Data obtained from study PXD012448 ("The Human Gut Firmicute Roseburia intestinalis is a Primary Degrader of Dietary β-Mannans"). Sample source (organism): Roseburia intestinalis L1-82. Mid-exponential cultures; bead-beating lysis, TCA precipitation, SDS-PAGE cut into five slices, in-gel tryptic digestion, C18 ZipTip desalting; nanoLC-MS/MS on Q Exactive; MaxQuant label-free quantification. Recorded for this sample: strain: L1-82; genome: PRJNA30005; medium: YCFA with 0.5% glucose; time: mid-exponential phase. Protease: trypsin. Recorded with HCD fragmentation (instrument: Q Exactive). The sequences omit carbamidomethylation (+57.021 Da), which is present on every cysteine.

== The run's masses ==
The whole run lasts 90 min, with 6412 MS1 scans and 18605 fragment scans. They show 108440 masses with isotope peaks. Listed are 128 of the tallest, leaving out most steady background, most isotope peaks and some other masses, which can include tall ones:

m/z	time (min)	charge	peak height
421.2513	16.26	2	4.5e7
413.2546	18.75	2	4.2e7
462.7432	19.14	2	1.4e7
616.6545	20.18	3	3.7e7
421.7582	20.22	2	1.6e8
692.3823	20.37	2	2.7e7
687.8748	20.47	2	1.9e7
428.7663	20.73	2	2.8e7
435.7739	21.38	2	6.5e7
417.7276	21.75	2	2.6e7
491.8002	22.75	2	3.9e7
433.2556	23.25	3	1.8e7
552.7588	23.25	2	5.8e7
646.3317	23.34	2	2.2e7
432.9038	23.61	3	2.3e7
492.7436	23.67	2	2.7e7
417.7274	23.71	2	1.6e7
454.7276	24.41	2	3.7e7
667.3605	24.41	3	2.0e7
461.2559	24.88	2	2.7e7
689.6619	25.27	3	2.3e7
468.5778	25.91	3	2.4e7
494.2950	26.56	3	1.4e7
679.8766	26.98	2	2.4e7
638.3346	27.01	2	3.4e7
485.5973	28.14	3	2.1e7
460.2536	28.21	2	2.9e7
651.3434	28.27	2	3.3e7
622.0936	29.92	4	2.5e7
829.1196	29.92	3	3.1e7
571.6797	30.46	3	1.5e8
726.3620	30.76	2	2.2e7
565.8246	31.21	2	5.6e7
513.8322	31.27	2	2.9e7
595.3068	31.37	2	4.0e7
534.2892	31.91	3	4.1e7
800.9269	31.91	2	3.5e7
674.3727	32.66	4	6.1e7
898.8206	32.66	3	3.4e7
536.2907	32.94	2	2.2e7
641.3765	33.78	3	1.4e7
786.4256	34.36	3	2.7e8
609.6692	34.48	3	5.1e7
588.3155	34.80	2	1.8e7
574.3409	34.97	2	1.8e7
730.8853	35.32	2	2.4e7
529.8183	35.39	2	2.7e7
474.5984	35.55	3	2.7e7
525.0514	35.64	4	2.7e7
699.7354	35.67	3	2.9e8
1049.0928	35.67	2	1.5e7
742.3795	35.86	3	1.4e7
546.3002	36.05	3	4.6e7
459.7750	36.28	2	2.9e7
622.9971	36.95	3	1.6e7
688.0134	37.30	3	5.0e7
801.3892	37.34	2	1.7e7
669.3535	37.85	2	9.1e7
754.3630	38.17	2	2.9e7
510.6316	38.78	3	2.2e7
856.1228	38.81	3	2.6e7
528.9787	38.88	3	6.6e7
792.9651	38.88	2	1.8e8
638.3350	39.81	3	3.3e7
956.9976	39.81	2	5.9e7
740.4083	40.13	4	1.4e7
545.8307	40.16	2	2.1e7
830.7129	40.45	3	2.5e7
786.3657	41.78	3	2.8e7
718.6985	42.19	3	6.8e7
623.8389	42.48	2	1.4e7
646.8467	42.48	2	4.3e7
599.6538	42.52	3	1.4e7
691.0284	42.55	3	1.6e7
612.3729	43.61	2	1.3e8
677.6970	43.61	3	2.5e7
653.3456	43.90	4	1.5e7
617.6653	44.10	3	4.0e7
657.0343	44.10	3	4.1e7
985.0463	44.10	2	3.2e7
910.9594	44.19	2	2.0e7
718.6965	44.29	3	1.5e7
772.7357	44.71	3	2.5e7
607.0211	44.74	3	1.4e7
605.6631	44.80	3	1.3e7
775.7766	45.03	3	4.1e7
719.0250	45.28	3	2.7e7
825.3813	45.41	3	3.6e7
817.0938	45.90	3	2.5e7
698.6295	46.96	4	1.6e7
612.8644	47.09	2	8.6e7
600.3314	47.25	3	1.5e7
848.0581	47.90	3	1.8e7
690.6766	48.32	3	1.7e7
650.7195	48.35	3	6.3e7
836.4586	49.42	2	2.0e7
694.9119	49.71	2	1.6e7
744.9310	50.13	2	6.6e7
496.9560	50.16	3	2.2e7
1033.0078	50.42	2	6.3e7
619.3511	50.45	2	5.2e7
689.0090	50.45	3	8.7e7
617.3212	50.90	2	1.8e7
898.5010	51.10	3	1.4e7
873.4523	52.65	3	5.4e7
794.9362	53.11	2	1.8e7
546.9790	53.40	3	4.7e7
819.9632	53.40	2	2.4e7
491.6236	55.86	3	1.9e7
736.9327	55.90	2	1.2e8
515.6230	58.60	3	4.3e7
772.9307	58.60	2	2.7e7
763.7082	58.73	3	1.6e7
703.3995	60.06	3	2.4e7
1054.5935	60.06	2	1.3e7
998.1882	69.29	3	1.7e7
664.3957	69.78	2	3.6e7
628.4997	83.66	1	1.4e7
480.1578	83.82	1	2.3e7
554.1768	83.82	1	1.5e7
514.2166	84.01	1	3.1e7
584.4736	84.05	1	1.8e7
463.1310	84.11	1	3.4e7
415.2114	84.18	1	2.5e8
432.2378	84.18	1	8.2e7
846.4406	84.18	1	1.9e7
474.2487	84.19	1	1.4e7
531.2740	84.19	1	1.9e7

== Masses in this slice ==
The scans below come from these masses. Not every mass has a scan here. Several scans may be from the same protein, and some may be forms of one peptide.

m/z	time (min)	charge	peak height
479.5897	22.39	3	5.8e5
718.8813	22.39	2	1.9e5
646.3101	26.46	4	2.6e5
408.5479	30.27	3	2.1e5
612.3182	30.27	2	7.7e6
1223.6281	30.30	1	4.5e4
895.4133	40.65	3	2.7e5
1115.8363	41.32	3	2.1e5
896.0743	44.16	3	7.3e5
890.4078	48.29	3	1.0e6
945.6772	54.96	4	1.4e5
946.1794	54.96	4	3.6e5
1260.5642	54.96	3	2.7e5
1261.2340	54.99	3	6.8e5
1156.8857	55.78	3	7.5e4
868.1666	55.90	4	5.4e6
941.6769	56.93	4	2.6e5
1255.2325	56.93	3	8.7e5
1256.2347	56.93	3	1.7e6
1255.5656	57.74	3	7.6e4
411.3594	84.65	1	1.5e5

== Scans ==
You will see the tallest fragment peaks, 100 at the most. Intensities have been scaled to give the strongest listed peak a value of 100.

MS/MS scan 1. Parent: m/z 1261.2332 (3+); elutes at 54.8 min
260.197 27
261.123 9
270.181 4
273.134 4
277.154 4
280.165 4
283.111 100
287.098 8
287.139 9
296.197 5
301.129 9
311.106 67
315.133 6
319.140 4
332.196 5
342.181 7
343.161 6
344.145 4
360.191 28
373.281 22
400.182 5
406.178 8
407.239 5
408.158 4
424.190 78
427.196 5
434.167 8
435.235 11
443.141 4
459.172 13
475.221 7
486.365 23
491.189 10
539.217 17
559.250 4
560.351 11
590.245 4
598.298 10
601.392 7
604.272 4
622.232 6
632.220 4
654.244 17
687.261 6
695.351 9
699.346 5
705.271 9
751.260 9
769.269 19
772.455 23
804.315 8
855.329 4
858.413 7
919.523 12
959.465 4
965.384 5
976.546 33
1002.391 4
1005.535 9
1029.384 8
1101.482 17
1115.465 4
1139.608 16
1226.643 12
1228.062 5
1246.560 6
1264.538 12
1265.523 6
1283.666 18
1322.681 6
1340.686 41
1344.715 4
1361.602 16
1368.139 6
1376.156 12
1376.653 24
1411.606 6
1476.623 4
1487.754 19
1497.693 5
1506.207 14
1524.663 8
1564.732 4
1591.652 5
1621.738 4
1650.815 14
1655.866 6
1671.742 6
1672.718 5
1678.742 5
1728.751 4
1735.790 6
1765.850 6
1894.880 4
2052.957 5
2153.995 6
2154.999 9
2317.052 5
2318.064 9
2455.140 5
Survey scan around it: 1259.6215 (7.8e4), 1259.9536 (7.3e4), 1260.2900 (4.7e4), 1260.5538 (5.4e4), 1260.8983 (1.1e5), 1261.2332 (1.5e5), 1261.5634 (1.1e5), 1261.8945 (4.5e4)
Fragment matches: y2 +IK at 260.197 | y3 +I at 373.281 | y4 +I at 486.365 | y5 +D at 601.392 | y7 +GN at 772.455 | y8 +F at 919.523 | y9 +G at 976.546 | y10 +Y at 1139.608 | y11 +S at 1226.643 | y12 +G at 1283.666 | y13 +G at 1340.686 | y14 +F at 1487.754 | y15 +Y at 1650.815 | y16 +D at 1765.850 | y17 +E at 1894.880 | y19 +GT at 2052.957 | y20 +T at 2153.995 | y21 +Y at 2317.052 | y25²⁺ at 1376.156 | y27²⁺ +PY at 1506.207 | y30²⁺ +DDD at 1678.742 | b2 +M(ox)Y at 311.106 | b3 +L at 424.190 | b4 +D at 539.217 | b5 +D at 654.244 | b6 +D at 769.269 | b8 +PY at 1029.384 | y13-H2O at 1322.681 | y27-NH3²⁺ at 1497.693 | b3-CH4SO at 360.191 | b3-H2O at 406.178 | b4-CH4SO at 475.221 | b5-CH4SO at 590.245 | b6-CH4SO at 705.271 | b6-H2O at 751.260 | b8-CH4SO at 965.384 | a2 at 283.111 | int. PY at 261.123 | int. HY-CO at 273.134 | int. YL at 277.154 | int. GND at 287.098 | int. HY at 301.129 | int. FGN at 319.140 | int. NDI at 343.161 | int. LDD at 344.145 | int. GNDI at 400.182 | int. FGND at 434.167 | int. PSIH at 435.235 | int. DDDP at 443.141 | int. LDDD at 459.172 | int. PSIHY at 598.298 | int. PYPSIH at 695.351 | int. PSIHYT at 699.346 | y25²⁺ M+1 at 1376.653 | y20 M+1 at 2154.999 | y21 M+1 at 2318.064
Interpretation: M(ox)YLDDDPYPSIHYTGTEDYFGGSYGFGNDIIIK as its M+2 isotope (confidence 0.99)
Source protein: DUF2961 domain-containing protein (RIL182_02966, A0AAQ2UCZ2)

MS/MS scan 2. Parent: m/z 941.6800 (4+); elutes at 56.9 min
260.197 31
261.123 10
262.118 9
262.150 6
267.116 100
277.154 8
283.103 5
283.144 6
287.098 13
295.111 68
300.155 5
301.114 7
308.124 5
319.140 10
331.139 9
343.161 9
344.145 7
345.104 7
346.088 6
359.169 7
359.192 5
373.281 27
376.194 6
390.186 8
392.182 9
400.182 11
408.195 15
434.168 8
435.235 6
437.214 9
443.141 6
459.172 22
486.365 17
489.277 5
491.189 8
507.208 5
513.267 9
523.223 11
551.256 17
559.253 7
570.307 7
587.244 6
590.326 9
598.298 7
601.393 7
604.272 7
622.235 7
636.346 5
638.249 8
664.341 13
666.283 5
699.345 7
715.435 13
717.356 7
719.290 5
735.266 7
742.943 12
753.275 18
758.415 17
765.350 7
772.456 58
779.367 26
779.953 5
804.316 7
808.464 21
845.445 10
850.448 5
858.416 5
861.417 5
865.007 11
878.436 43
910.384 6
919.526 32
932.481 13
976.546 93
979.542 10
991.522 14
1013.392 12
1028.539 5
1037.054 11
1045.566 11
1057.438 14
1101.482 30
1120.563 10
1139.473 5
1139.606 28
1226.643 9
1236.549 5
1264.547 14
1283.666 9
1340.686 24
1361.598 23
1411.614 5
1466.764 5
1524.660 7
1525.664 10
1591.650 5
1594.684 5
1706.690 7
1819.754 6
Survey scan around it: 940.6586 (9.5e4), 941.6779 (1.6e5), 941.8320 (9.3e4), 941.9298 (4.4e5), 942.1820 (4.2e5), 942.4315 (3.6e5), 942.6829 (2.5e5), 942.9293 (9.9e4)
Fragment matches: y2 +IK at 260.197 | y3 +I at 373.281 | y4 +I at 486.365 | y5 +D at 601.393 | y6 +N at 715.435 | y7 +G at 772.456 | y8 +F at 919.526 | y9 +G at 976.546 | y10 +Y at 1139.606 | y10²⁺ at 570.307 | y11 +S at 1226.643 | y12 +G at 1283.666 | y13 +G at 1340.686 | b2 +MY at 295.111 | b3 +L at 408.195 | b4 +D at 523.223 | b5 +D at 638.249 | b6 +D at 753.275 | b8 +PY at 1013.392 | b18²⁺ at 1057.438 | b3-H2O at 390.186 | b6-H2O at 735.266 | a2 at 267.116 | int. PY at 261.123 | int. FGG at 262.118 | int. YL at 277.154 | int. GND at 287.098 | int. GSY at 308.124 | int. FGN at 319.140 | int. NDI at 343.161 | int. LDD at 344.145 | int. DDD at 346.088 | int. YLD at 392.182 | int. GNDI at 400.182 | int. FGND at 434.168 | int. PSIH at 435.235 | int. DDDP at 443.141 | int. LDDD at 459.172 | int. YLDD at 507.208 | int. PSIHY at 598.298 | int. PSIHYT at 699.345
Interpretation: MYLDDDPYPSIHYTGTEDYFGGSYGFGNDIIIK (confidence 0.99)
Source protein: DUF2961 domain-containing protein (RIL182_02966, A0AAQ2UCZ2)

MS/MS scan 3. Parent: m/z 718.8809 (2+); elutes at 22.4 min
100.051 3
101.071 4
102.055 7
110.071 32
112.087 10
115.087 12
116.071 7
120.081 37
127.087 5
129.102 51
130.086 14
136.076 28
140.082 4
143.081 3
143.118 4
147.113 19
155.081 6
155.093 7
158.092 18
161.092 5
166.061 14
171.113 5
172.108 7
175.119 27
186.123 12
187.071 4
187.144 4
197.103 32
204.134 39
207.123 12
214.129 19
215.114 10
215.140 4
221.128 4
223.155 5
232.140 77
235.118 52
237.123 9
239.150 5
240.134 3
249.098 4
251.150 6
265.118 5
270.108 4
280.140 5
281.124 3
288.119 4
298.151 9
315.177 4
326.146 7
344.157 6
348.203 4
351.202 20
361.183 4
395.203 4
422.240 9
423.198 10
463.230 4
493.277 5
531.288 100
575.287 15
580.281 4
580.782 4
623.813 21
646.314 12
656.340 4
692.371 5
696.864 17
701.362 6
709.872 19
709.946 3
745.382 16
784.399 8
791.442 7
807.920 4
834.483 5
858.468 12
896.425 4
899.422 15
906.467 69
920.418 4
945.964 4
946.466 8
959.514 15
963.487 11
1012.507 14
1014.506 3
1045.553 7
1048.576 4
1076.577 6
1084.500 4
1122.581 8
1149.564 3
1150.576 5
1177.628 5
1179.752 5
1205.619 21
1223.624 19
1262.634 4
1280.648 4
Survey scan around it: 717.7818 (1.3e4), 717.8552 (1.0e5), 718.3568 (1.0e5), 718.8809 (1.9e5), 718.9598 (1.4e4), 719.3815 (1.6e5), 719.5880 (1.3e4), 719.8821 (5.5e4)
Fragment matches: y1 +R at 175.119 | y2 +G at 232.140 | y3 +E at 361.183 | y5 +GI at 531.288 | y6 +D at 646.314 | y7 +V at 745.382 | y8 +I at 858.468 | y9 +T at 959.514 | y10 +Y at 1122.581 | y11 +T at 1223.624 | b2 +GR at 214.129 | b3 +T at 315.177 | b6 +YTI at 692.371 | b7 +V at 791.442 | b8 +D at 906.467 | b9 +G at 963.487 | b10 +I at 1076.577 | b11 +E at 1205.619 | b12 +G at 1262.634 | y1-NH3 at 158.092 | y2-NH3 at 215.114 | y3-NH3 at 344.157 | b2-NH3 at 197.103 | b3-NH3 at 298.151 | b9-NH3 at 946.466 | a10 at 1048.576 | precursor-H2O²⁺ at 709.872 | int. GI-CO at 143.118 | int. GI at 171.113 | int. EG at 187.071 | int. TI-CO at 187.144 | int. TI at 215.140 | int. TY-CO at 237.123 | int. TY at 265.118 | immonium E at 102.055 | immonium R-NH3 at 112.087 | immonium Y at 136.076
Interpretation: GRTYTIVDGIEGR (confidence 0.99)
Source protein: DUF2961 domain-containing protein (RIL182_02966, A0AAQ2UCZ2)
Probable second peptide in the scan: TSPHLDGAYAAFGK/2 at m/z 717.85, with y1 at 147.113 | y2 at 204.134 | y3 at 351.202 | y4 at 422.240 | b4 at 423.198 | y5 at 493.277 | y6 at 656.340 | y8 at 784.399 | y9 at 899.422 | y10 at 1012.507 | b11 at 1084.500 | y11 at 1149.564

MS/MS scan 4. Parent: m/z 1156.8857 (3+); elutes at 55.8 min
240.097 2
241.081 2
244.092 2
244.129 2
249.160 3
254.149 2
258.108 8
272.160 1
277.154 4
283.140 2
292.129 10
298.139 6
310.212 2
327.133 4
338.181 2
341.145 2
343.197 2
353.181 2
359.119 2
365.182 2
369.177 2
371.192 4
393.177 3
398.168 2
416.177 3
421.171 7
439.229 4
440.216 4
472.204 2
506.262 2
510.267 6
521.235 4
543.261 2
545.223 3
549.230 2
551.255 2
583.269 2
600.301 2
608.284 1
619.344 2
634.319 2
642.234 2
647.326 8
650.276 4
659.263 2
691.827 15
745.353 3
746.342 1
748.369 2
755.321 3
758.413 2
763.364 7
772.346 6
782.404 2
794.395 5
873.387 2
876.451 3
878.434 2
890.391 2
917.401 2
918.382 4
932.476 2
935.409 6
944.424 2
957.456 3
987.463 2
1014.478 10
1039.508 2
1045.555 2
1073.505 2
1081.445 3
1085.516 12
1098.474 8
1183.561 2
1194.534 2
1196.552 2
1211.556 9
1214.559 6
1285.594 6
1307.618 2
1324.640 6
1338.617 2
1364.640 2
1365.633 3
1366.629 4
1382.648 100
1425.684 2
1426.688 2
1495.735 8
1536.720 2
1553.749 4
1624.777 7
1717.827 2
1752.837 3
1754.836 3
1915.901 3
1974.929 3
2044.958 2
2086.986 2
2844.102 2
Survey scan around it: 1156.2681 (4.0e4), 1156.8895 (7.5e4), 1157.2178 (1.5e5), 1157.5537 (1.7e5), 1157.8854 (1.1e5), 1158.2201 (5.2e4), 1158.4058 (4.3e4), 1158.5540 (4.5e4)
Fragment matches: y2 +YR at 338.181 | y3 +T at 439.229 | y4 +A at 510.267 | y5 +H at 647.326 | y6 +F at 794.395 | y7 +Y at 957.456 | y8 +G at 1014.478 | y9 +A at 1085.516 | y9²⁺ at 543.261 | y10 +E at 1214.559 | y11 +A at 1285.594 | y12 +P at 1382.648 | y12²⁺ at 691.827 | y13 +I at 1495.735 | y13²⁺ at 748.369 | y14 +E at 1624.777 | y15 +Q at 1752.837 | y16 +Y at 1915.901 | b4 at 416.177 | b5 +E at 545.223 | b6 +N at 659.263 | b7 +L at 772.346 | b8 +Y at 935.409 | b9 +Y at 1098.474 | b10 +I at 1211.556 | b11 +I at 1324.640 | b12 +T at 1425.684 | b14 +GA at 1553.749 | b17²⁺ +YQE at 987.463 | b18 +I at 2086.986 | y10-H2O at 1196.552 | y12-H2O at 1364.640 | y12-NH3 at 1365.633 | b3-H2O at 283.140 | b4-H2O at 398.168 | b6-NH3 at 642.234 | b7-NH3 at 755.321 | b8-H2O at 917.401 | b8-NH3 at 918.382 | b9-NH3 at 1081.445 | b10-NH3 at 1194.534 | b11-NH3 at 1307.618 | b14-NH3 at 1536.720 | b21-H2O²⁺ at 1183.561 | int. QE-H2O at 240.097 | int. EN at 244.092 | int. DK at 244.129 | int. LY-CO at 249.160 | int. ITG-H2O at 254.149 | int. QE at 258.108 | int. ITG at 272.160 | int. LY at 277.154 | int. YQ at 292.129 | int. PAE at 298.139 | int. YY at 327.133 | int. ITGA at 343.197 | int. QEI-H2O at 353.181 | int. DEN at 359.119 | int. PAEA at 369.177 | int. QEI at 371.192 | int. TGAY at 393.177 | int. YQE at 421.171 | int. LYY at 440.216 | int. DENL at 472.204 | y12-NH3 M+1 at 1366.629 | b12 M+1 at 1426.688
Interpretation: GDKDENLYYIITGAYQEIPAEAGYFHATYR (confidence 0.99)
Source protein: DUF2961 domain-containing protein (RIL182_02966, A0AAQ2UCZ2)

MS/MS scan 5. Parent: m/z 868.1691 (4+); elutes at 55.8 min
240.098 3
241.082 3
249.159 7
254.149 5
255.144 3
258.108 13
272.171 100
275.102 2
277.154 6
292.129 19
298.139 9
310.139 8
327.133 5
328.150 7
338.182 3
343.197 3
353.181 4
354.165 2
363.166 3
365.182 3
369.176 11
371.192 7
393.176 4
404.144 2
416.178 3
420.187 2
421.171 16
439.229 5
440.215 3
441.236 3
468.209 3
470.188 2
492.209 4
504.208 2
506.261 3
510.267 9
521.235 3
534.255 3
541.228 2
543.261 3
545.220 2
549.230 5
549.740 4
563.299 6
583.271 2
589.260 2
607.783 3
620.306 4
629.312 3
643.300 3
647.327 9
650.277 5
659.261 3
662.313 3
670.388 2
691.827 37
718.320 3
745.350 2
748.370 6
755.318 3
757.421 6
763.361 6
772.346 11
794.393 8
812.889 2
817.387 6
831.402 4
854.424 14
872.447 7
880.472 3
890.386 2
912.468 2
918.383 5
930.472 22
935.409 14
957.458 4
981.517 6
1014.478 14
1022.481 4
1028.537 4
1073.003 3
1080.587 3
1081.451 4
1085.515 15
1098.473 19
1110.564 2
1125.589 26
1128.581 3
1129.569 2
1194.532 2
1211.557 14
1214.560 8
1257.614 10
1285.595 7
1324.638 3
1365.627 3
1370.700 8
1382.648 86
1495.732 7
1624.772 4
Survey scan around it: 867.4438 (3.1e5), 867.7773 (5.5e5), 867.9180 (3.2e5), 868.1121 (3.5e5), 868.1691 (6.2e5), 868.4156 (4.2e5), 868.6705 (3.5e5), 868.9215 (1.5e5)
Fragment matches: y2 +YR at 338.182 | y3 +T at 439.229 | y4 +A at 510.267 | y5 +H at 647.327 | y6 +F at 794.393 | y7 +Y at 957.458 | y8 +G at 1014.478 | y9 +A at 1085.515 | y9²⁺ at 543.261 | y10 +E at 1214.560 | y10²⁺ at 607.783 | y11 +A at 1285.595 | y11²⁺ at 643.300 | y12 +P at 1382.648 | y12²⁺ at 691.827 | y13 +I at 1495.732 | y13²⁺ at 748.370 | y14 +E at 1624.772 | y14²⁺ at 812.889 | y18²⁺ at 1022.481 | y19²⁺ +T at 1073.003 | b4 at 416.178 | b5 +E at 545.220 | b6 +N at 659.261 | b7 +L at 772.346 | b8 +Y at 935.409 | b8²⁺ at 468.209 | b9 +Y at 1098.473 | b9²⁺ at 549.740 | b10 +I at 1211.557 | b11 +I at 1324.638 | y5-H2O at 629.312 | y9-H2O²⁺ at 534.255 | y12-NH3 at 1365.627 | b7-NH3 at 755.318 | b8-NH3 at 918.383 | b9-NH3 at 1081.451 | b9-NH3²⁺ at 541.228 | b10-NH3 at 1194.532 | int. QE-H2O at 240.098 | int. LY-CO at 249.159 | int. QE at 258.108 | int. LY at 277.154 | int. YQ at 292.129 | int. PAE at 298.139 | int. YY at 327.133 | int. ITGA at 343.197 | int. QEI-H2O at 353.181 | int. AYQ at 363.166 | int. PAEA at 369.176 | int. QEI at 371.192 | int. TGAY at 393.176 | int. GAYQ at 420.187 | int. YQE at 421.171 | int. LYY at 440.215 | int. AYQE at 492.209 | int. PAEAGY at 589.260
Interpretation: GDKDENLYYIITGAYQEIPAEAGYFHATYR as its M+1 isotope (confidence 0.99)
Source protein: DUF2961 domain-containing protein (RIL182_02966, A0AAQ2UCZ2)

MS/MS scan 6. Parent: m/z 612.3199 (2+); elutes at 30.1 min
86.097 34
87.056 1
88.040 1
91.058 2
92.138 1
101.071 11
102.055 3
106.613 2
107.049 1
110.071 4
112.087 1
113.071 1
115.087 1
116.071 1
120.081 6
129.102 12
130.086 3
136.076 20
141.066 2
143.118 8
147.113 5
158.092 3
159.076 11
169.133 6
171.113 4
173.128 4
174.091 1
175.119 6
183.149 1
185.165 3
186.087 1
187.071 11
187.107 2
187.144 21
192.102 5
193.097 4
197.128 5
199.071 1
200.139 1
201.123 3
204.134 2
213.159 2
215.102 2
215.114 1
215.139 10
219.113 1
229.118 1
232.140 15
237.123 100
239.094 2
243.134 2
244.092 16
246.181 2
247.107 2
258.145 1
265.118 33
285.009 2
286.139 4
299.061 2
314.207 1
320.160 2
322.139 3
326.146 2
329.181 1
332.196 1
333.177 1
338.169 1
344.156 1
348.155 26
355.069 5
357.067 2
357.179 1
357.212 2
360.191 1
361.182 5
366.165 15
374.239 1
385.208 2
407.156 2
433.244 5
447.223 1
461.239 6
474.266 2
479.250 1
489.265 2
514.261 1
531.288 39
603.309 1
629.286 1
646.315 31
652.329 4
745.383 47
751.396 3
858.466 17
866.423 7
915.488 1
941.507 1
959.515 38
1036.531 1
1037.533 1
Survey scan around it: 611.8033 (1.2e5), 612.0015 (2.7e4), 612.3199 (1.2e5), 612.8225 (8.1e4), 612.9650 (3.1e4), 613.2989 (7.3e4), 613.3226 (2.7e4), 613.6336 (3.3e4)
Relative to scan 3, the neutral mass is about 213.12 Da lighter. The peaks in common include scan 3's y1, y2, y3, y5, y6, y7, y8 and y9. Moved by the same mass: scan 3's b6 to 479.250 (b4 here).
Fragment matches: y1 +R at 175.119 | y2 +G at 232.140 | y3 +E at 361.182 | y4 +I at 474.266 | y5 +G at 531.288 | y6 +D at 646.315 | y7 +V at 745.383 | y8 +I at 858.466 | y9 +T at 959.515 | b2 +TY at 265.118 | b3 +T at 366.165 | b4 +I at 479.250 | y1-NH3 at 158.092 | y2-NH3 at 215.114 | y3-NH3 at 344.156 | y5-NH3 at 514.261 | y6-NH3 at 629.286 | y9-H2O at 941.507 | b2-H2O at 247.107 | b3-H2O at 348.155 | b4-H2O at 461.239 | a2 at 237.123 | a3 at 338.169 | precursor-H2O²⁺ at 603.309 | int. GI-CO at 143.118 | int. GI at 171.113 | int. IV-CO at 185.165 | int. VD-CO at 187.107 | int. TI-CO at 187.144 | int. TI-H2O at 197.128 | int. IV at 213.159 | int. VD at 215.102 | int. TI at 215.139 | int. IE at 243.134 | int. DGI at 286.139 | int. TIV at 314.207 | int. IVDG at 385.208 | immonium L/I at 86.097 | immonium D at 88.040 | immonium E at 102.055 | immonium R-NH3 at 112.087 | immonium Y at 136.076
Interpretation: TYTIVDGIEGR (confidence 0.99)
Source protein: DUF2961 domain-containing protein (RIL182_02966, A0AAQ2UCZ2)
Probable second peptide in the scan: DAGLDVYDQVK/2 at m/z 611.80, with y1 at 147.113 | b2 at 187.071 | b3 at 244.092 | y2 at 246.181 | b4 at 357.179 | y3 at 374.239 | y4 at 489.265 | y5 at 652.329 | y6 at 751.396 | y7 at 866.423 | y9 at 1036.531

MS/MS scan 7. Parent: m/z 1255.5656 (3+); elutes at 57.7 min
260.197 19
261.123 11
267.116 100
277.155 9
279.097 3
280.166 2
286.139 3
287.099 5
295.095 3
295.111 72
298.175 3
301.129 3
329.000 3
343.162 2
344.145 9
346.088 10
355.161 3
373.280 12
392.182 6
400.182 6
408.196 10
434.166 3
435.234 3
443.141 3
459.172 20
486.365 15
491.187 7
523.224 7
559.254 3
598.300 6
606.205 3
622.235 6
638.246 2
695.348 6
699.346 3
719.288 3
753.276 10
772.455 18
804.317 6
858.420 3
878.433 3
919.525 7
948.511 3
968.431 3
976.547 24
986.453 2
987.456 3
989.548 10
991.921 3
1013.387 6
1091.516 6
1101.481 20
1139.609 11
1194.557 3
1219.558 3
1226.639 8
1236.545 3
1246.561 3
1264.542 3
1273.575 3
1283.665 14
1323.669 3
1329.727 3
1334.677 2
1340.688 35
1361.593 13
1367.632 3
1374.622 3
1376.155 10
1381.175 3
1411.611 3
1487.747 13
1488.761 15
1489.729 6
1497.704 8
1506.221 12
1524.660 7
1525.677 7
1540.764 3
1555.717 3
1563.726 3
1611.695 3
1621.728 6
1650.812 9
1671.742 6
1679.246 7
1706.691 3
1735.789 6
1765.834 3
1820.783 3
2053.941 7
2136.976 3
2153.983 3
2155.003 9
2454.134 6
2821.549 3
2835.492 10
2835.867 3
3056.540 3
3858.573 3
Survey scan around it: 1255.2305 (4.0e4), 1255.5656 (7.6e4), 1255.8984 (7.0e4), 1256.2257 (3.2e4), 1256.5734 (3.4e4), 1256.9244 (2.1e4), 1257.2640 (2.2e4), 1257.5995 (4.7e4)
Fragment matches: y2 +IK at 260.197 | y3 +I at 373.280 | y4 +I at 486.365 | y7 +GND at 772.455 | y8 +F at 919.525 | y9 +G at 976.547 | y10 +Y at 1139.609 | y11 +S at 1226.639 | y12 +G at 1283.665 | y13 +G at 1340.688 | y14 +F at 1487.747 | y15 +Y at 1650.812 | y16 +D at 1765.834 | y20 at 2153.983 | y22 +HY at 2454.134 | y25²⁺ +PSI at 1376.155 | y27²⁺ +PY at 1506.221 | y28²⁺ +D at 1563.726 | b2 +MY at 295.111 | b3 +L at 408.196 | b4 +D at 523.224 | b5 +D at 638.246 | b6 +D at 753.276 | b8 +PY at 1013.387 | y13-NH3 at 1323.669 | y20-NH3 at 2136.976 | y25-NH3²⁺ at 1367.632 | y27-NH3²⁺ at 1497.704 | a2 at 267.116 | int. PY at 261.123 | int. YL at 277.155 | int. DY at 279.097 | int. PSI-H2O at 280.166 | int. GND at 287.099 | int. PSI at 298.175 | int. HY at 301.129 | int. NDI at 343.162 | int. LDD at 344.145 | int. DDD at 346.088 | int. YLD at 392.182 | int. GNDI at 400.182 | int. FGND at 434.166 | int. PSIH at 435.234 | int. DDDP at 443.141 | int. LDDD at 459.172 | int. PSIHY at 598.300 | int. PYPSIH at 695.348 | int. PSIHYT at 699.346 | y14 M+1 at 1488.761 | y20 M+1 at 2155.003
Interpretation: MYLDDDPYPSIHYTGTEDYFGGSYGFGNDIIIK as its M+1 isotope (confidence 0.99)
Source protein: DUF2961 domain-containing protein (RIL182_02966, A0AAQ2UCZ2)

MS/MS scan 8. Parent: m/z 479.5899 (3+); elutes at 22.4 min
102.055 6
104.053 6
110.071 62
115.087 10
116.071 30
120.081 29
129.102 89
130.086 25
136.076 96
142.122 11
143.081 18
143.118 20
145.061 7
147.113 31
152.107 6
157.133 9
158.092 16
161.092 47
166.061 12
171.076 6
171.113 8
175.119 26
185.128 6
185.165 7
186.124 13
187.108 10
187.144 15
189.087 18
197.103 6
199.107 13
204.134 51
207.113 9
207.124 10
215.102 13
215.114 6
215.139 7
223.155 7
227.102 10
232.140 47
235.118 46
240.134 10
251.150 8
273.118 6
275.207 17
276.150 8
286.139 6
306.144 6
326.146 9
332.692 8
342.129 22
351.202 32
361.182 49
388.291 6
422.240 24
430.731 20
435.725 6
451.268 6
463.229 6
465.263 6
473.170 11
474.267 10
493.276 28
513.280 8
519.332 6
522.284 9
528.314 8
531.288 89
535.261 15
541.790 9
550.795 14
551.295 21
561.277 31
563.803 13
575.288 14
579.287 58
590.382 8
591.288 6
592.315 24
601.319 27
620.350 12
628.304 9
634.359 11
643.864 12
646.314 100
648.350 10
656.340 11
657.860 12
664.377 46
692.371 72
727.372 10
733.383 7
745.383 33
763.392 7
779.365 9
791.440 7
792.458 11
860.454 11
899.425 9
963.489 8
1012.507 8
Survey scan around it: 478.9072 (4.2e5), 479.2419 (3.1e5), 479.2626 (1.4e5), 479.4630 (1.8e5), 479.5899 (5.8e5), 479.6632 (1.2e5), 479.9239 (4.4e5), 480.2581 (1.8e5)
The same neutral mass as scan 3, at another charge and at about the same time. The peaks in common include that scan's b7, b9, y1, y2, y3, y5, y6 and y7.
Fragment matches: y1 +R at 175.119 | y2 +G at 232.140 | y3 +E at 361.182 | y4 +I at 474.267 | y5 +G at 531.288 | y6 +D at 646.314 | y7 +V at 745.383 | b3²⁺ +GRT at 158.092 | b5 +YT at 579.287 | b6 +I at 692.371 | b7 +V at 791.440 | b9 +DG at 963.489 | y2-NH3 at 215.114 | y5-H2O at 513.280 | y6-H2O at 628.304 | y7-H2O at 727.372 | b2-NH3 at 197.103 | b5-H2O at 561.277 | a5 at 551.295 | a6 at 664.377 | immonium E at 102.055 | immonium Y at 136.076
Interpretation: GRTYTIVDGIEGR (confidence 0.99)
Source protein: DUF2961 domain-containing protein (RIL182_02966, A0AAQ2UCZ2)
Probable second peptide in the scan: TSPHLDGAYAAFGK/3 at m/z 478.91, with y1 at 147.113 | b2 at 189.087 | y2 at 204.134 | b3 at 286.139 | y3 at 351.202 | y4 at 422.240 | y5 at 493.276 | y6 at 656.340 | b8 at 779.365 | y9 at 899.425 | y10 at 1012.507

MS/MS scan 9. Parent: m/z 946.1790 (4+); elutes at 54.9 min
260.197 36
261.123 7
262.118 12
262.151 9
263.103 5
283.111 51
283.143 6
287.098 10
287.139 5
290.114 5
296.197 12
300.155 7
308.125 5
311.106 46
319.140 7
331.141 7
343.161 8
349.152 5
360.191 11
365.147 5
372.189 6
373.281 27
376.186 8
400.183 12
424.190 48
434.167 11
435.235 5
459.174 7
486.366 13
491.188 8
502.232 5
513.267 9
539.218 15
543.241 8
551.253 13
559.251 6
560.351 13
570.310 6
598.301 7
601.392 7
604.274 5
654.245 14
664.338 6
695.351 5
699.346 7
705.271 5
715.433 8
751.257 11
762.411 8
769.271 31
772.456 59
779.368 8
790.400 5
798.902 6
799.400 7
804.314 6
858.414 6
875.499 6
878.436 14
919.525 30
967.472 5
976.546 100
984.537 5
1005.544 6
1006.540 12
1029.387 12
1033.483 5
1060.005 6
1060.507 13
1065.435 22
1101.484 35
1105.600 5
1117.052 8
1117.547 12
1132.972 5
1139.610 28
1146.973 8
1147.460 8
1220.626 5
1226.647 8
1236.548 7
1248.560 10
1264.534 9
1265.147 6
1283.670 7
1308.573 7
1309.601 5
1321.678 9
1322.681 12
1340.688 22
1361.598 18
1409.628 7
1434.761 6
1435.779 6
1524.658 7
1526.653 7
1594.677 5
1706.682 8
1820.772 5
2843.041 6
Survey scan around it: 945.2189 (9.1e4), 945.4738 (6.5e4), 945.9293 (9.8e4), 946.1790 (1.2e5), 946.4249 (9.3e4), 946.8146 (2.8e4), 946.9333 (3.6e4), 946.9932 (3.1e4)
Fragment matches: y2 +IK at 260.197 | y3 +I at 373.281 | y4 +I at 486.366 | y5 +D at 601.392 | y6 +N at 715.433 | y7 +G at 772.456 | y8 +F at 919.525 | y9 +G at 976.546 | y10 +Y at 1139.610 | y10²⁺ at 570.310 | y11 +S at 1226.647 | y12 +G at 1283.670 | y13 +G at 1340.688 | b2 +M(ox)Y at 311.106 | b3 +L at 424.190 | b4 +D at 539.218 | b5 +D at 654.245 | b6 +D at 769.271 | b8 +PY at 1029.387 | b18²⁺ at 1065.435 | b19²⁺ +Y at 1146.973 | y13-H2O at 1322.681 | b3-CH4SO at 360.191 | b6-CH4SO at 705.271 | b6-H2O at 751.257 | a2 at 283.111 | int. PY at 261.123 | int. FGG at 262.118 | int. GND at 287.098 | int. GSY-H2O at 290.114 | int. GSY at 308.125 | int. FGN at 319.140 | int. NDI at 343.161 | int. FGGS at 349.152 | int. GGSY at 365.147 | int. GNDI at 400.183 | int. FGND at 434.167 | int. PSIH at 435.235 | int. LDDD at 459.174 | int. PSIHY at 598.301 | int. PYPSIH at 695.351 | int. PSIHYT at 699.346
Interpretation: M(ox)YLDDDPYPSIHYTGTEDYFGGSYGFGNDIIIK as its M+2 isotope (confidence 0.99)
Source protein: DUF2961 domain-containing protein (RIL182_02966, A0AAQ2UCZ2)

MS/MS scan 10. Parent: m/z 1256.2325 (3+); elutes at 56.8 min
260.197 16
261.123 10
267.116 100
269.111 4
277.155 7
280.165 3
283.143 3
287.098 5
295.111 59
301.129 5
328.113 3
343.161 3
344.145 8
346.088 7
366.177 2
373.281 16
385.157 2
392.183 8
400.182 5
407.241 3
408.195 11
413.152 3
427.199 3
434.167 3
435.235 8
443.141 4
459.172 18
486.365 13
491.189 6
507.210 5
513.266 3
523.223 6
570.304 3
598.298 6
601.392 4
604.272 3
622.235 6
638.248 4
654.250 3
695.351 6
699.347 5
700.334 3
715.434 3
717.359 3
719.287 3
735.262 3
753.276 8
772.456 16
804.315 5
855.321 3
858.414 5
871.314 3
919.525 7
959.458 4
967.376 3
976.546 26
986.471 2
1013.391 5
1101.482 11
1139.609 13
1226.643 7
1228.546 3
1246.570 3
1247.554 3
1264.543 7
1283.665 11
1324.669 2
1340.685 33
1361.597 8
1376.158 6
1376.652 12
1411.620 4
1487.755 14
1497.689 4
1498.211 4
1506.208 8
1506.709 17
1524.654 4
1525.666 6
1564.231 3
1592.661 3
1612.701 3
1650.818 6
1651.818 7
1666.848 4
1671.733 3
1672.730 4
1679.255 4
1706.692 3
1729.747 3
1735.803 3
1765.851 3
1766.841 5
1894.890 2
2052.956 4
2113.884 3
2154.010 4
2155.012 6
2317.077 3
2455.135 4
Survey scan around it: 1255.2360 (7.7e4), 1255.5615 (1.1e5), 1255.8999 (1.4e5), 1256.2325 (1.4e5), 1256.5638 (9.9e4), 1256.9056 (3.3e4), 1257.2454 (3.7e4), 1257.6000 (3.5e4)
Fragment matches: y2 +IK at 260.197 | y3 +I at 373.281 | y4 +I at 486.365 | y5 +D at 601.392 | y6 +N at 715.434 | y7 +G at 772.456 | y8 +F at 919.525 | y9 +G at 976.546 | y10 +Y at 1139.609 | y10²⁺ at 570.304 | y11 +S at 1226.643 | y12 +G at 1283.665 | y13 +G at 1340.685 | y14 +F at 1487.755 | y15 +Y at 1650.818 | y16 +D at 1765.851 | y17 +E at 1894.890 | y19 +GT at 2052.956 | y20 +T at 2154.010 | y21 +Y at 2317.077 | y25²⁺ at 1376.158 | y27²⁺ +PY at 1506.208 | b2 +MY at 295.111 | b3 +L at 408.195 | b4 +D at 523.223 | b5 +D at 638.248 | b6 +D at 753.276 | b8 +PY at 1013.391 | b18 at 2113.884 | y27-NH3²⁺ at 1497.689 | b6-H2O at 735.262 | b13-H2O at 1592.661 | a2 at 267.116 | int. PY at 261.123 | int. YL at 277.155 | int. GND at 287.098 | int. HY at 301.129 | int. DDP at 328.113 | int. NDI at 343.161 | int. LDD at 344.145 | int. DDD at 346.088 | int. YLD at 392.183 | int. GNDI at 400.182 | int. FGND at 434.167 | int. PSIH at 435.235 | int. DDDP at 443.141 | int. LDDD at 459.172 | int. YLDD at 507.210 | int. PSIHY at 598.298 | int. PYPSIH at 695.351 | int. PSIHYT at 699.347 | y25²⁺ M+1 at 1376.652 | y27²⁺ M+1 at 1506.709 | y15 M+1 at 1651.818 | y16 M+1 at 1766.841 | y20 M+1 at 2155.012
Interpretation: MYLDDDPYPSIHYTGTEDYFGGSYGFGNDIIIK as its M+3 isotope (confidence 0.99)
Source protein: DUF2961 domain-containing protein (RIL182_02966, A0AAQ2UCZ2)

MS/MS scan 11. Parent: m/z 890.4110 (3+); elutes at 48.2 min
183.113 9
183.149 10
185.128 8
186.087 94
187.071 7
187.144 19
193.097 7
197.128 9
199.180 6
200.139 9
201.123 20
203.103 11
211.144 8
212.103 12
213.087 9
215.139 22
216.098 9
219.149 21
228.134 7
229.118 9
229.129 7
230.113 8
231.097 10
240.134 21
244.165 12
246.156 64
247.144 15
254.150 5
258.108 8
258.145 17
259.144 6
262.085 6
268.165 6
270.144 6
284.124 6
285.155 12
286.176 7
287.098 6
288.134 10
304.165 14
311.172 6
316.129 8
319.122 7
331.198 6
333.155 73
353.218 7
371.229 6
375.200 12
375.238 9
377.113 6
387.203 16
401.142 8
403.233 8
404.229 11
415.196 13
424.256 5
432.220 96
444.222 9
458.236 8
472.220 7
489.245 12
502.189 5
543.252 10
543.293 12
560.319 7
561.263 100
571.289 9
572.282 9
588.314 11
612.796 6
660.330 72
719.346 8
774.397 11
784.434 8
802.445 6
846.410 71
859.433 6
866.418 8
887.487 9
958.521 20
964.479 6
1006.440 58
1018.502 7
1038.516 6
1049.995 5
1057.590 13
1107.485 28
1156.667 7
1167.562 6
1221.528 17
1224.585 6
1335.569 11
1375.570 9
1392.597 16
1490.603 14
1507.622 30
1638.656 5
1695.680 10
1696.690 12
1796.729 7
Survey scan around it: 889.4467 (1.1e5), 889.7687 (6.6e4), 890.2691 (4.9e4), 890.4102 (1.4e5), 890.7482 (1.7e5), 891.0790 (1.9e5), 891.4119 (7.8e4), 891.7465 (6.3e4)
Fragment matches: y2 +AR at 246.156 | y3 +E at 375.200 | y5 +EG at 561.263 | y6 +V at 660.330 | y7 +W at 846.410 | y8 +C at 1006.440 | y9 +T at 1107.485 | y10 +N at 1221.528 | y11 +N at 1335.569 | y12 +G at 1392.597 | y13 +N(deam) at 1507.622 | y14 +M at 1638.656 | y15 +G at 1695.680 | y16 +T at 1796.729 | b2 +GQ at 186.087 | b3 +F at 333.155 | b4 +V at 432.220 | b5 +G at 489.245 | b6 +V at 588.314 | b8 +TL at 802.445 | y2-NH3 at 229.129 | y5-H2O at 543.252 | y12-NH3 at 1375.570 | y13-NH3 at 1490.603 | b3-NH3 at 316.129 | b4-NH3 at 415.196 | b5-NH3 at 472.220 | b6-NH3 at 571.289 | b8-H2O at 784.434 | a4 at 404.229 | a6 at 560.319 | int. VT-H2O at 183.113 | int. LA at 185.128 | int. EG at 187.071 | int. TL-CO at 187.144 | int. TL-H2O at 197.128 | int. VT at 201.123 | int. ATG-H2O at 212.103 | int. TL at 215.139 | int. NT at 216.098 | int. FV-CO at 219.149 | int. VE at 229.118 | int. ATG at 230.113 | int. GVT-H2O at 240.134 | int. FV at 247.144 | int. GEA at 258.108 | int. GVT at 258.145 | int. TC at 262.085 | int. TLA-H2O at 268.165 | int. TLA at 286.176 | int. N(deam)GN at 287.098 | int. FVG at 304.165 | int. GVTL at 371.229 | int. N(deam)GNN at 401.142 | int. FVGV at 403.233 | y15 M+1 at 1696.690
Interpretation: GQFVGVTLATGMN(deam)GNNTCWVEGEAR (confidence 0.99)
Source protein: DUF2961 domain-containing protein (RIL182_02966, A0AAQ2UCZ2)

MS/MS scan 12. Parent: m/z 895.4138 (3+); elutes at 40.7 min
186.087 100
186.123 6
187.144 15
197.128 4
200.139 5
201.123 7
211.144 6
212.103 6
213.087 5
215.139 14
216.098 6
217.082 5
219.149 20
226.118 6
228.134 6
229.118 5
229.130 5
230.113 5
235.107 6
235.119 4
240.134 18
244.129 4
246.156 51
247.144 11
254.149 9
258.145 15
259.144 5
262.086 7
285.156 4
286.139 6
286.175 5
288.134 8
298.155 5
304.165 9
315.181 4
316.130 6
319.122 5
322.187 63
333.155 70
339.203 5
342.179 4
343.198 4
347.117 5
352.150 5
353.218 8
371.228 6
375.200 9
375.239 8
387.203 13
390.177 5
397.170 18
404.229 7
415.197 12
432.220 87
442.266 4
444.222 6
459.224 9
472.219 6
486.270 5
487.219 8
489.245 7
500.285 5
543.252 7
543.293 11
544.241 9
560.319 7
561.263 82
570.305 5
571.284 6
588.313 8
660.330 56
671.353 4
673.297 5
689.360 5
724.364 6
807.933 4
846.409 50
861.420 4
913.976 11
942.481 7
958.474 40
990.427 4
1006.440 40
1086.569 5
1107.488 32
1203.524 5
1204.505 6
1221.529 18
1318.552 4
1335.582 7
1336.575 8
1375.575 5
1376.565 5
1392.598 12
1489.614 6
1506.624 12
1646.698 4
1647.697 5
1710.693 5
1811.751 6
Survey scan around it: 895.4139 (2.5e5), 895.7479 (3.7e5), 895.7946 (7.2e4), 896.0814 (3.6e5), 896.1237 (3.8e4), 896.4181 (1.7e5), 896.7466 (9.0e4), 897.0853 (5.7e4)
Compared with scan 11, this peptide measures about 15.01 Da heavier. The peaks in common include scan 11's y5, y6, y7, y8, y9, y10, y11 and y12. Shifted by that mass: that scan's y15 to 1710.693, y16 to 1811.751.
Fragment matches: y2 +AR at 246.156 | y3 +E at 375.200 | y5 +EG at 561.263 | y6 +V at 660.330 | y7 +W at 846.409 | y8 +C at 1006.440 | y9 +T at 1107.488 | y10 +N at 1221.529 | y11 +N at 1335.582 | y12 +G at 1392.598 | y15 +GM(ox)N at 1710.693 | y16 +T at 1811.751 | b2 +GQ at 186.087 | b3 +F at 333.155 | b4 +V at 432.220 | b5 +G at 489.245 | b6 +V at 588.313 | b7 +T at 689.360 | y2-NH3 at 229.130 | y5-H2O at 543.252 | y5-NH3 at 544.241 | y10-H2O at 1203.524 | y10-NH3 at 1204.505 | y11-NH3 at 1318.552 | y12-NH3 at 1375.575 | y13-NH3 at 1489.614 | y15-CH4SO at 1646.698 | b3-NH3 at 316.130 | b4-NH3 at 415.197 | b5-NH3 at 472.219 | b6-H2O at 570.305 | b6-NH3 at 571.284 | b7-H2O at 671.353 | a4 at 404.229 | a6 at 560.319 | int. TL-CO at 187.144 | int. TL-H2O at 197.128 | int. VT at 201.123 | int. ATG-H2O at 212.103 | int. TL at 215.139 | int. NT at 216.098 | int. FV-CO at 219.149 | int. VE at 229.118 | int. ATG at 230.113 | int. GVT-H2O at 240.134 | int. FV at 247.144 | int. GVT at 258.145 | int. M(ox)N at 262.086 | int. VEG at 286.139 | int. TLA at 286.175 | int. FVG at 304.165 | int. CW-CO at 319.122 | int. LATG at 343.198 | int. CW at 347.117 | int. GVTL at 371.228 | y11 M+1 at 1336.575 | y15-CH4SO M+1 at 1647.697
Interpretation: GQFVGVTLATGM(ox)NGNNTCWVEGEAR (confidence 0.99)
Source protein: DUF2961 domain-containing protein (RIL182_02966, A0AAQ2UCZ2)

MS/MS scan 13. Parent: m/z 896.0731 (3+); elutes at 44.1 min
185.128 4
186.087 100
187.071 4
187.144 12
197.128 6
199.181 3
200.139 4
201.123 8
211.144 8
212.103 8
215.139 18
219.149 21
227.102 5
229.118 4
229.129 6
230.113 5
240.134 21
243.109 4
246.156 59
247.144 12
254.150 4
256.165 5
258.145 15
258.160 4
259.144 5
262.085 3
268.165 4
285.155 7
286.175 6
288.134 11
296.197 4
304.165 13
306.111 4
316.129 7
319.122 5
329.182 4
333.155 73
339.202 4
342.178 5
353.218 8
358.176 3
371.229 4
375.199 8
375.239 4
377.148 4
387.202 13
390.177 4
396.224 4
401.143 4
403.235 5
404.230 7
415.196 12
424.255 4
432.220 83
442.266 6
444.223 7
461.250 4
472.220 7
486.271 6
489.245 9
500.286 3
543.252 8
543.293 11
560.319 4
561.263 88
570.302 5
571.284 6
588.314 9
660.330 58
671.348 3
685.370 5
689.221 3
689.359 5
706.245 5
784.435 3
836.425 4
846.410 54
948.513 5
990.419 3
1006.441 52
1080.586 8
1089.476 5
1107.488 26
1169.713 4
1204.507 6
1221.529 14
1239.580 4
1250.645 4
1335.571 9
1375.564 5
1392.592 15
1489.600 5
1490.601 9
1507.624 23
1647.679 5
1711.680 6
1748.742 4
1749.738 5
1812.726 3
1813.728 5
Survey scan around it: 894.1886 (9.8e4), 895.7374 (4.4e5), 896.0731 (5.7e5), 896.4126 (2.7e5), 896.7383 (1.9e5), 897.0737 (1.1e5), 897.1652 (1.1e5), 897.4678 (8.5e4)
Fragment matches: y2 +AR at 246.156 | y3 +E at 375.199 | y5 +EG at 561.263 | y6 +V at 660.330 | y7 +W at 846.410 | y8 +C at 1006.441 | y9 +T at 1107.488 | y10 +N at 1221.529 | y11 +N at 1335.571 | y12 +G at 1392.592 | y13 +N(deam) at 1507.624 | y15 +GM(ox) at 1711.680 | y16 +T at 1812.726 | b2 +GQ at 186.087 | b3 +F at 333.155 | b4 +V at 432.220 | b5 +G at 489.245 | b6 +V at 588.314 | b7 +T at 689.359 | y2-NH3 at 229.129 | y5-H2O at 543.252 | y9-H2O at 1089.476 | y10-NH3 at 1204.507 | y12-NH3 at 1375.564 | y13-H2O at 1489.600 | y13-NH3 at 1490.601 | y15-CH4SO at 1647.679 | y18-NH3²⁺ at 990.419 | b3-NH3 at 316.129 | b4-NH3 at 415.196 | b5-NH3 at 472.220 | b6-H2O at 570.302 | b6-NH3 at 571.284 | b7-H2O at 671.348 | b8-H2O at 784.435 | a4 at 404.230 | a5 at 461.250 | a6 at 560.319 | int. LA at 185.128 | int. EG at 187.071 | int. TL-CO at 187.144 | int. TL-H2O at 197.128 | int. VT at 201.123 | int. ATG-H2O at 212.103 | int. TL at 215.139 | int. FV-CO at 219.149 | int. VE at 229.118 | int. ATG at 230.113 | int. GVT-H2O at 240.134 | int. FV at 247.144 | int. VGV at 256.165 | int. GVT at 258.145 | int. TC at 262.085 | int. TLA-H2O at 268.165 | int. TLA at 286.175 | int. FVG at 304.165 | int. TGM(ox) at 306.111 | int. GVTL at 371.229 | int. ATGM(ox) at 377.148 | int. N(deam)GNN at 401.143 | int. FVGV at 403.235 | y16 M+1 at 1813.728
Interpretation: GQFVGVTLATGM(ox)N(deam)GNNTCWVEGEAR as its M+1 isotope (confidence 0.90)
Source protein: DUF2961 domain-containing protein (RIL182_02966, A0AAQ2UCZ2)

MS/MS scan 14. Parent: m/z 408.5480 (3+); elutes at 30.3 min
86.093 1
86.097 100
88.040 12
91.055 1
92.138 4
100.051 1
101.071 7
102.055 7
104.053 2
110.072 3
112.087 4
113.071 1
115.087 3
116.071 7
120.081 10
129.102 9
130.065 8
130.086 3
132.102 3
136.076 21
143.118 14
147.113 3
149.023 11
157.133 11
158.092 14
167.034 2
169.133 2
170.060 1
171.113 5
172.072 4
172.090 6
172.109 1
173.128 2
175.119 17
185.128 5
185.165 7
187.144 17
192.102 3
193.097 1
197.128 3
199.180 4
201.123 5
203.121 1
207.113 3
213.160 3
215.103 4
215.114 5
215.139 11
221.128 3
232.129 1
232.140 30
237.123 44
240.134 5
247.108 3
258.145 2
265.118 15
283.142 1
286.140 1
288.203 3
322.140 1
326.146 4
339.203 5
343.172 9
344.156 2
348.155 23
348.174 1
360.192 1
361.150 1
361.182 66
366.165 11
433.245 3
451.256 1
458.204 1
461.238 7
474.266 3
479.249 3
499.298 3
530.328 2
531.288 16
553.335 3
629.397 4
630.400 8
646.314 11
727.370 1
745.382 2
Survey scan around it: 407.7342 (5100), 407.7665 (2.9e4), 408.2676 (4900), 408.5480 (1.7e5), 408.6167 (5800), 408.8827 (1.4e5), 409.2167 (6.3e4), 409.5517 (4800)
Same neutral mass as scan 6, at another charge and at about the same time. Recurring here: that scan's b4, y1, y2, y3, y4, y5, y6 and y7.
Fragment matches: y1 +R at 175.119 | y2 +G at 232.140 | y3 +E at 361.182 | y4 +I at 474.266 | y5 +G at 531.288 | y6 +D at 646.314 | y7 +V at 745.382 | b2 +TY at 265.118 | b3 +T at 366.165 | b4 +I at 479.249 | y1-NH3 at 158.092 | y2-NH3 at 215.114 | y3-H2O at 343.172 | y3-NH3 at 344.156 | y3-H2O²⁺ at 172.090 | y7-H2O at 727.370 | b2-H2O at 247.108 | b3-H2O at 348.155 | b4-H2O at 461.238 | a2 at 237.123 | a4 at 451.256 | int. GI-CO at 143.118 | int. GI at 171.113 | int. IV-CO at 185.165 | int. TI-CO at 187.144 | int. TI-H2O at 197.128 | int. IV at 213.160 | int. VD at 215.103 | int. TI at 215.139 | int. DGI at 286.140 | immonium L/I at 86.097 | immonium D at 88.040 | immonium E at 102.055 | immonium R-NH3 at 112.087 | immonium Y at 136.076
Interpretation: TYTIVDGIEGR (confidence 0.99)
Source protein: DUF2961 domain-containing protein (RIL182_02966, A0AAQ2UCZ2)

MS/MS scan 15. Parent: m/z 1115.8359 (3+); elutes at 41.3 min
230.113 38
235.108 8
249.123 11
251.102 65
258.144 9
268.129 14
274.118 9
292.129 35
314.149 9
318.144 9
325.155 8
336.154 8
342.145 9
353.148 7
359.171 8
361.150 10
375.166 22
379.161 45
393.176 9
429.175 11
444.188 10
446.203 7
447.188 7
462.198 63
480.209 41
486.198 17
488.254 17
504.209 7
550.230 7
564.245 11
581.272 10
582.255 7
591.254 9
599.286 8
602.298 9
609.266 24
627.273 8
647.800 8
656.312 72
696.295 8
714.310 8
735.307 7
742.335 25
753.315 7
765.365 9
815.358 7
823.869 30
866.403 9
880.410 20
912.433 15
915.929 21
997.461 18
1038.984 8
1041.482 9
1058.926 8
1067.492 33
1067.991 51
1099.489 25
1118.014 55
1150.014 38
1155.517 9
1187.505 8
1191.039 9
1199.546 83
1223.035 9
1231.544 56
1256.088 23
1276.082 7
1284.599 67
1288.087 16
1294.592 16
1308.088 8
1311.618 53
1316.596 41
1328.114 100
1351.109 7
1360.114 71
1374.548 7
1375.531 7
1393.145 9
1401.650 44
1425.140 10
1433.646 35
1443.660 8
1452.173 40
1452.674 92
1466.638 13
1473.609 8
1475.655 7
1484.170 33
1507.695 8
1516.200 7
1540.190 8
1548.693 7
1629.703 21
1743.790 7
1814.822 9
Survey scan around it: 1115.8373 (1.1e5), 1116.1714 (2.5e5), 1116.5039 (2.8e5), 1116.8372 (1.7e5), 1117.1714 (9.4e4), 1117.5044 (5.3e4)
Fragment matches: y4 at 488.254 | y5 +N at 602.298 | y6 +Y at 765.365 | y7 +F at 912.433 | y8 +E at 1041.482 | y9²⁺ +R at 599.286 | y10 +N at 1311.618 | y10²⁺ at 656.312 | y12²⁺ +GD at 742.335 | y13²⁺ +Y at 823.869 | y14²⁺ +I at 880.410 | y15²⁺ +A at 915.929 | y16²⁺ +Y at 997.461 | y18²⁺ +GM(ox) at 1099.489 | y19²⁺ +T at 1150.014 | y20²⁺ +Y at 1231.544 | y21²⁺ +L at 1288.087 | y22²⁺ +G at 1316.596 | y23²⁺ +S at 1360.114 | y24²⁺ +F at 1433.646 | y25²⁺ +T at 1484.170 | b2 +SY at 251.102 | b3 +Q at 379.161 | b4 +T at 480.209 | b5 +F at 627.273 | b6 +S at 714.310 | y10-NH3 at 1294.592 | y10-NH3²⁺ at 647.800 | y12-NH3 at 1466.638 | y13-NH3²⁺ at 815.358 | y18-CH4SO²⁺ at 1067.492 | y19-CH4SO²⁺ at 1118.014 | y20-CH4SO²⁺ at 1199.546 | y20-NH3²⁺ at 1223.035 | y21-CH4SO²⁺ at 1256.088 | y22-CH4SO²⁺ at 1284.599 | y22-NH3²⁺ at 1308.088 | y23-CH4SO²⁺ at 1328.114 | y23-H2O²⁺ at 1351.109 | y24-CH4SO²⁺ at 1401.650 | y24-NH3²⁺ at 1425.140 | y25-CH4SO²⁺ at 1452.173 | y25-NH3²⁺ at 1475.655 | b3-H2O at 361.150 | b4-H2O at 462.198 | b5-H2O at 609.266 | b6-H2O at 696.295 | b7-H2O at 753.315 | b8-H2O at 866.403 | int. QT at 230.113 | int. FS at 235.108 | int. TF at 249.123 | int. SGL at 258.144 | int. YQ at 292.129 | int. TFS-H2O at 318.144 | int. TFS at 336.154 | int. YQT-H2O at 375.166 | int. YQT at 393.176 | y18-CH4SO²⁺ M+1 at 1067.991 | y25-CH4SO²⁺ M+1 at 1452.674
Interpretation: SYQTFSGLYTGM(ox)YAIYGDNREFYNGQQR (confidence 0.99)
Source protein: DUF2961 domain-containing protein (RIL182_02966, A0AAQ2UCZ2)

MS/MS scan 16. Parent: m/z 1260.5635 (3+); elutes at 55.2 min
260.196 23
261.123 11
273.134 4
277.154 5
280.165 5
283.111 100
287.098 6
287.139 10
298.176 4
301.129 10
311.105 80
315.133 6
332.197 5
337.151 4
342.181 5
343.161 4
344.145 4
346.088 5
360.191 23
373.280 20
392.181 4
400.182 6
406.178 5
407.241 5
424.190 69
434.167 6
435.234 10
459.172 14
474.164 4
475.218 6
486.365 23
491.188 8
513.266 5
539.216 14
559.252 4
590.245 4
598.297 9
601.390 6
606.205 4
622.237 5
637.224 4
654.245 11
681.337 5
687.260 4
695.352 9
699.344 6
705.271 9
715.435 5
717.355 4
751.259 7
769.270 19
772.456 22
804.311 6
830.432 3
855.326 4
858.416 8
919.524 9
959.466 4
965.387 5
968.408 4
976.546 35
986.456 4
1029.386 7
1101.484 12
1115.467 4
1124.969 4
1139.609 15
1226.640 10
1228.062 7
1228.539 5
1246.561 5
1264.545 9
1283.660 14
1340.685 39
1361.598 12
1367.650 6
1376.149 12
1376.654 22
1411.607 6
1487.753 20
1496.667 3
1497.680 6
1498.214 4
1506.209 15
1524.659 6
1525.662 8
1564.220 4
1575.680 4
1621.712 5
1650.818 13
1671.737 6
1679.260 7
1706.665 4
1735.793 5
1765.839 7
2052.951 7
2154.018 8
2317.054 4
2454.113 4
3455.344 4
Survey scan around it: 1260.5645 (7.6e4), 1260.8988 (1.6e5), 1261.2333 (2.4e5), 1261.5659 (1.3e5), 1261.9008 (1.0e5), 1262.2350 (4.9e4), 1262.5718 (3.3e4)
Compared with scan 2, the neutral mass is about 15.98 Da heavier. The peaks in common include scan 2's y6, y7, y8, y9, y10, y11, y12 and y13. Moved by the same mass: that scan's b6 to 769.270, b8 to 1029.386.
Fragment matches: y2 +IK at 260.196 | y3 +I at 373.280 | y4 +I at 486.365 | y5 +D at 601.390 | y6 +N at 715.435 | y7 +G at 772.456 | y8 +F at 919.524 | y9 +G at 976.546 | y10 +Y at 1139.609 | y11 +S at 1226.640 | y12 +G at 1283.660 | y13 +G at 1340.685 | y14 +F at 1487.753 | y15 +Y at 1650.818 | y16 +D at 1765.839 | y19 +GTE at 2052.951 | y20 +T at 2154.018 | y21 +Y at 2317.054 | y22 +H at 2454.113 | y25²⁺ +PSI at 1376.149 | y27²⁺ +PY at 1506.209 | b2 +M(ox)Y at 311.105 | b3 +L at 424.190 | b4 +D at 539.216 | b5 +D at 654.245 | b6 +D at 769.270 | b8 +PY at 1029.386 | y27-NH3²⁺ at 1497.680 | b3-CH4SO at 360.191 | b3-H2O at 406.178 | b4-CH4SO at 475.218 | b5-CH4SO at 590.245 | b6-CH4SO at 705.271 | b6-H2O at 751.259 | b8-CH4SO at 965.387 | a2 at 283.111 | int. PY at 261.123 | int. HY-CO at 273.134 | int. YL at 277.154 | int. PSI-H2O at 280.165 | int. GND at 287.098 | int. PSI at 298.176 | int. HY at 301.129 | int. NDI at 343.161 | int. LDD at 344.145 | int. DDD at 346.088 | int. YLD at 392.181 | int. GNDI at 400.182 | int. FGND at 434.167 | int. PSIH at 435.234 | int. LDDD at 459.172 | int. PSIHY at 598.297 | int. PYPSIH at 695.352 | int. PSIHYT at 699.344 | y25²⁺ M+1 at 1376.654
Interpretation: M(ox)YLDDDPYPSIHYTGTEDYFGGSYGFGNDIIIK (confidence 0.99)
Source protein: DUF2961 domain-containing protein (RIL182_02966, A0AAQ2UCZ2)

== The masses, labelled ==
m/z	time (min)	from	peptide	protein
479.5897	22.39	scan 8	GRTYTIVDGIEGR	DUF2961 domain-containing protein (A0AAQ2UCZ2)
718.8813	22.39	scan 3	GRTYTIVDGIEGR	DUF2961 domain-containing protein (A0AAQ2UCZ2)
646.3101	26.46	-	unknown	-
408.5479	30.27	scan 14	TYTIVDGIEGR	DUF2961 domain-containing protein (A0AAQ2UCZ2)
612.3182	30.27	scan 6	TYTIVDGIEGR	DUF2961 domain-containing protein (A0AAQ2UCZ2)
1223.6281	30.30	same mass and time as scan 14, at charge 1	TYTIVDGIEGR	DUF2961 domain-containing protein (A0AAQ2UCZ2)
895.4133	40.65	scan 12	GQFVGVTLATGM(ox)NGNNTCWVEGEAR	DUF2961 domain-containing protein (A0AAQ2UCZ2)
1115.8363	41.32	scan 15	SYQTFSGLYTGM(ox)YAIYGDNREFYNGQQR	DUF2961 domain-containing protein (A0AAQ2UCZ2)
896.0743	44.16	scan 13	GQFVGVTLATGM(ox)N(deam)GNNTCWVEGEAR as its M+1 isotope	DUF2961 domain-containing protein (A0AAQ2UCZ2)
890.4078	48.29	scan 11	GQFVGVTLATGMN(deam)GNNTCWVEGEAR	DUF2961 domain-containing protein (A0AAQ2UCZ2)
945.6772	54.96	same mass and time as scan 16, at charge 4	M(ox)YLDDDPYPSIHYTGTEDYFGGSYGFGNDIIIK	DUF2961 domain-containing protein (A0AAQ2UCZ2)
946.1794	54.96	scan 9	M(ox)YLDDDPYPSIHYTGTEDYFGGSYGFGNDIIIK as its M+2 isotope	DUF2961 domain-containing protein (A0AAQ2UCZ2)
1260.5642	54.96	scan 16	M(ox)YLDDDPYPSIHYTGTEDYFGGSYGFGNDIIIK	DUF2961 domain-containing protein (A0AAQ2UCZ2)
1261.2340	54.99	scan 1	M(ox)YLDDDPYPSIHYTGTEDYFGGSYGFGNDIIIK as its M+2 isotope	DUF2961 domain-containing protein (A0AAQ2UCZ2)
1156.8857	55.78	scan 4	GDKDENLYYIITGAYQEIPAEAGYFHATYR	DUF2961 domain-containing protein (A0AAQ2UCZ2)
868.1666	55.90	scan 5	GDKDENLYYIITGAYQEIPAEAGYFHATYR as its M+1 isotope	DUF2961 domain-containing protein (A0AAQ2UCZ2)
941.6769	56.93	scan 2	MYLDDDPYPSIHYTGTEDYFGGSYGFGNDIIIK	DUF2961 domain-containing protein (A0AAQ2UCZ2)
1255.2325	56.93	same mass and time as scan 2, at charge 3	MYLDDDPYPSIHYTGTEDYFGGSYGFGNDIIIK	DUF2961 domain-containing protein (A0AAQ2UCZ2)
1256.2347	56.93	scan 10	MYLDDDPYPSIHYTGTEDYFGGSYGFGNDIIIK as its M+3 isotope	DUF2961 domain-containing protein (A0AAQ2UCZ2)
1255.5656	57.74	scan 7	MYLDDDPYPSIHYTGTEDYFGGSYGFGNDIIIK as its M+1 isotope	DUF2961 domain-containing protein (A0AAQ2UCZ2)
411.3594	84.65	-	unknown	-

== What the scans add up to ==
- Scans 1, 2, 3, 4, 5, 6, 7, 8, 9, 10, 11, 12, 13, 14, 15 and 16: 6 peptides of DUF2961 domain-containing protein (RIL182_02966, A0AAQ2UCZ2). These scans cover residues 145-174 and 182-280 of its 342 residues.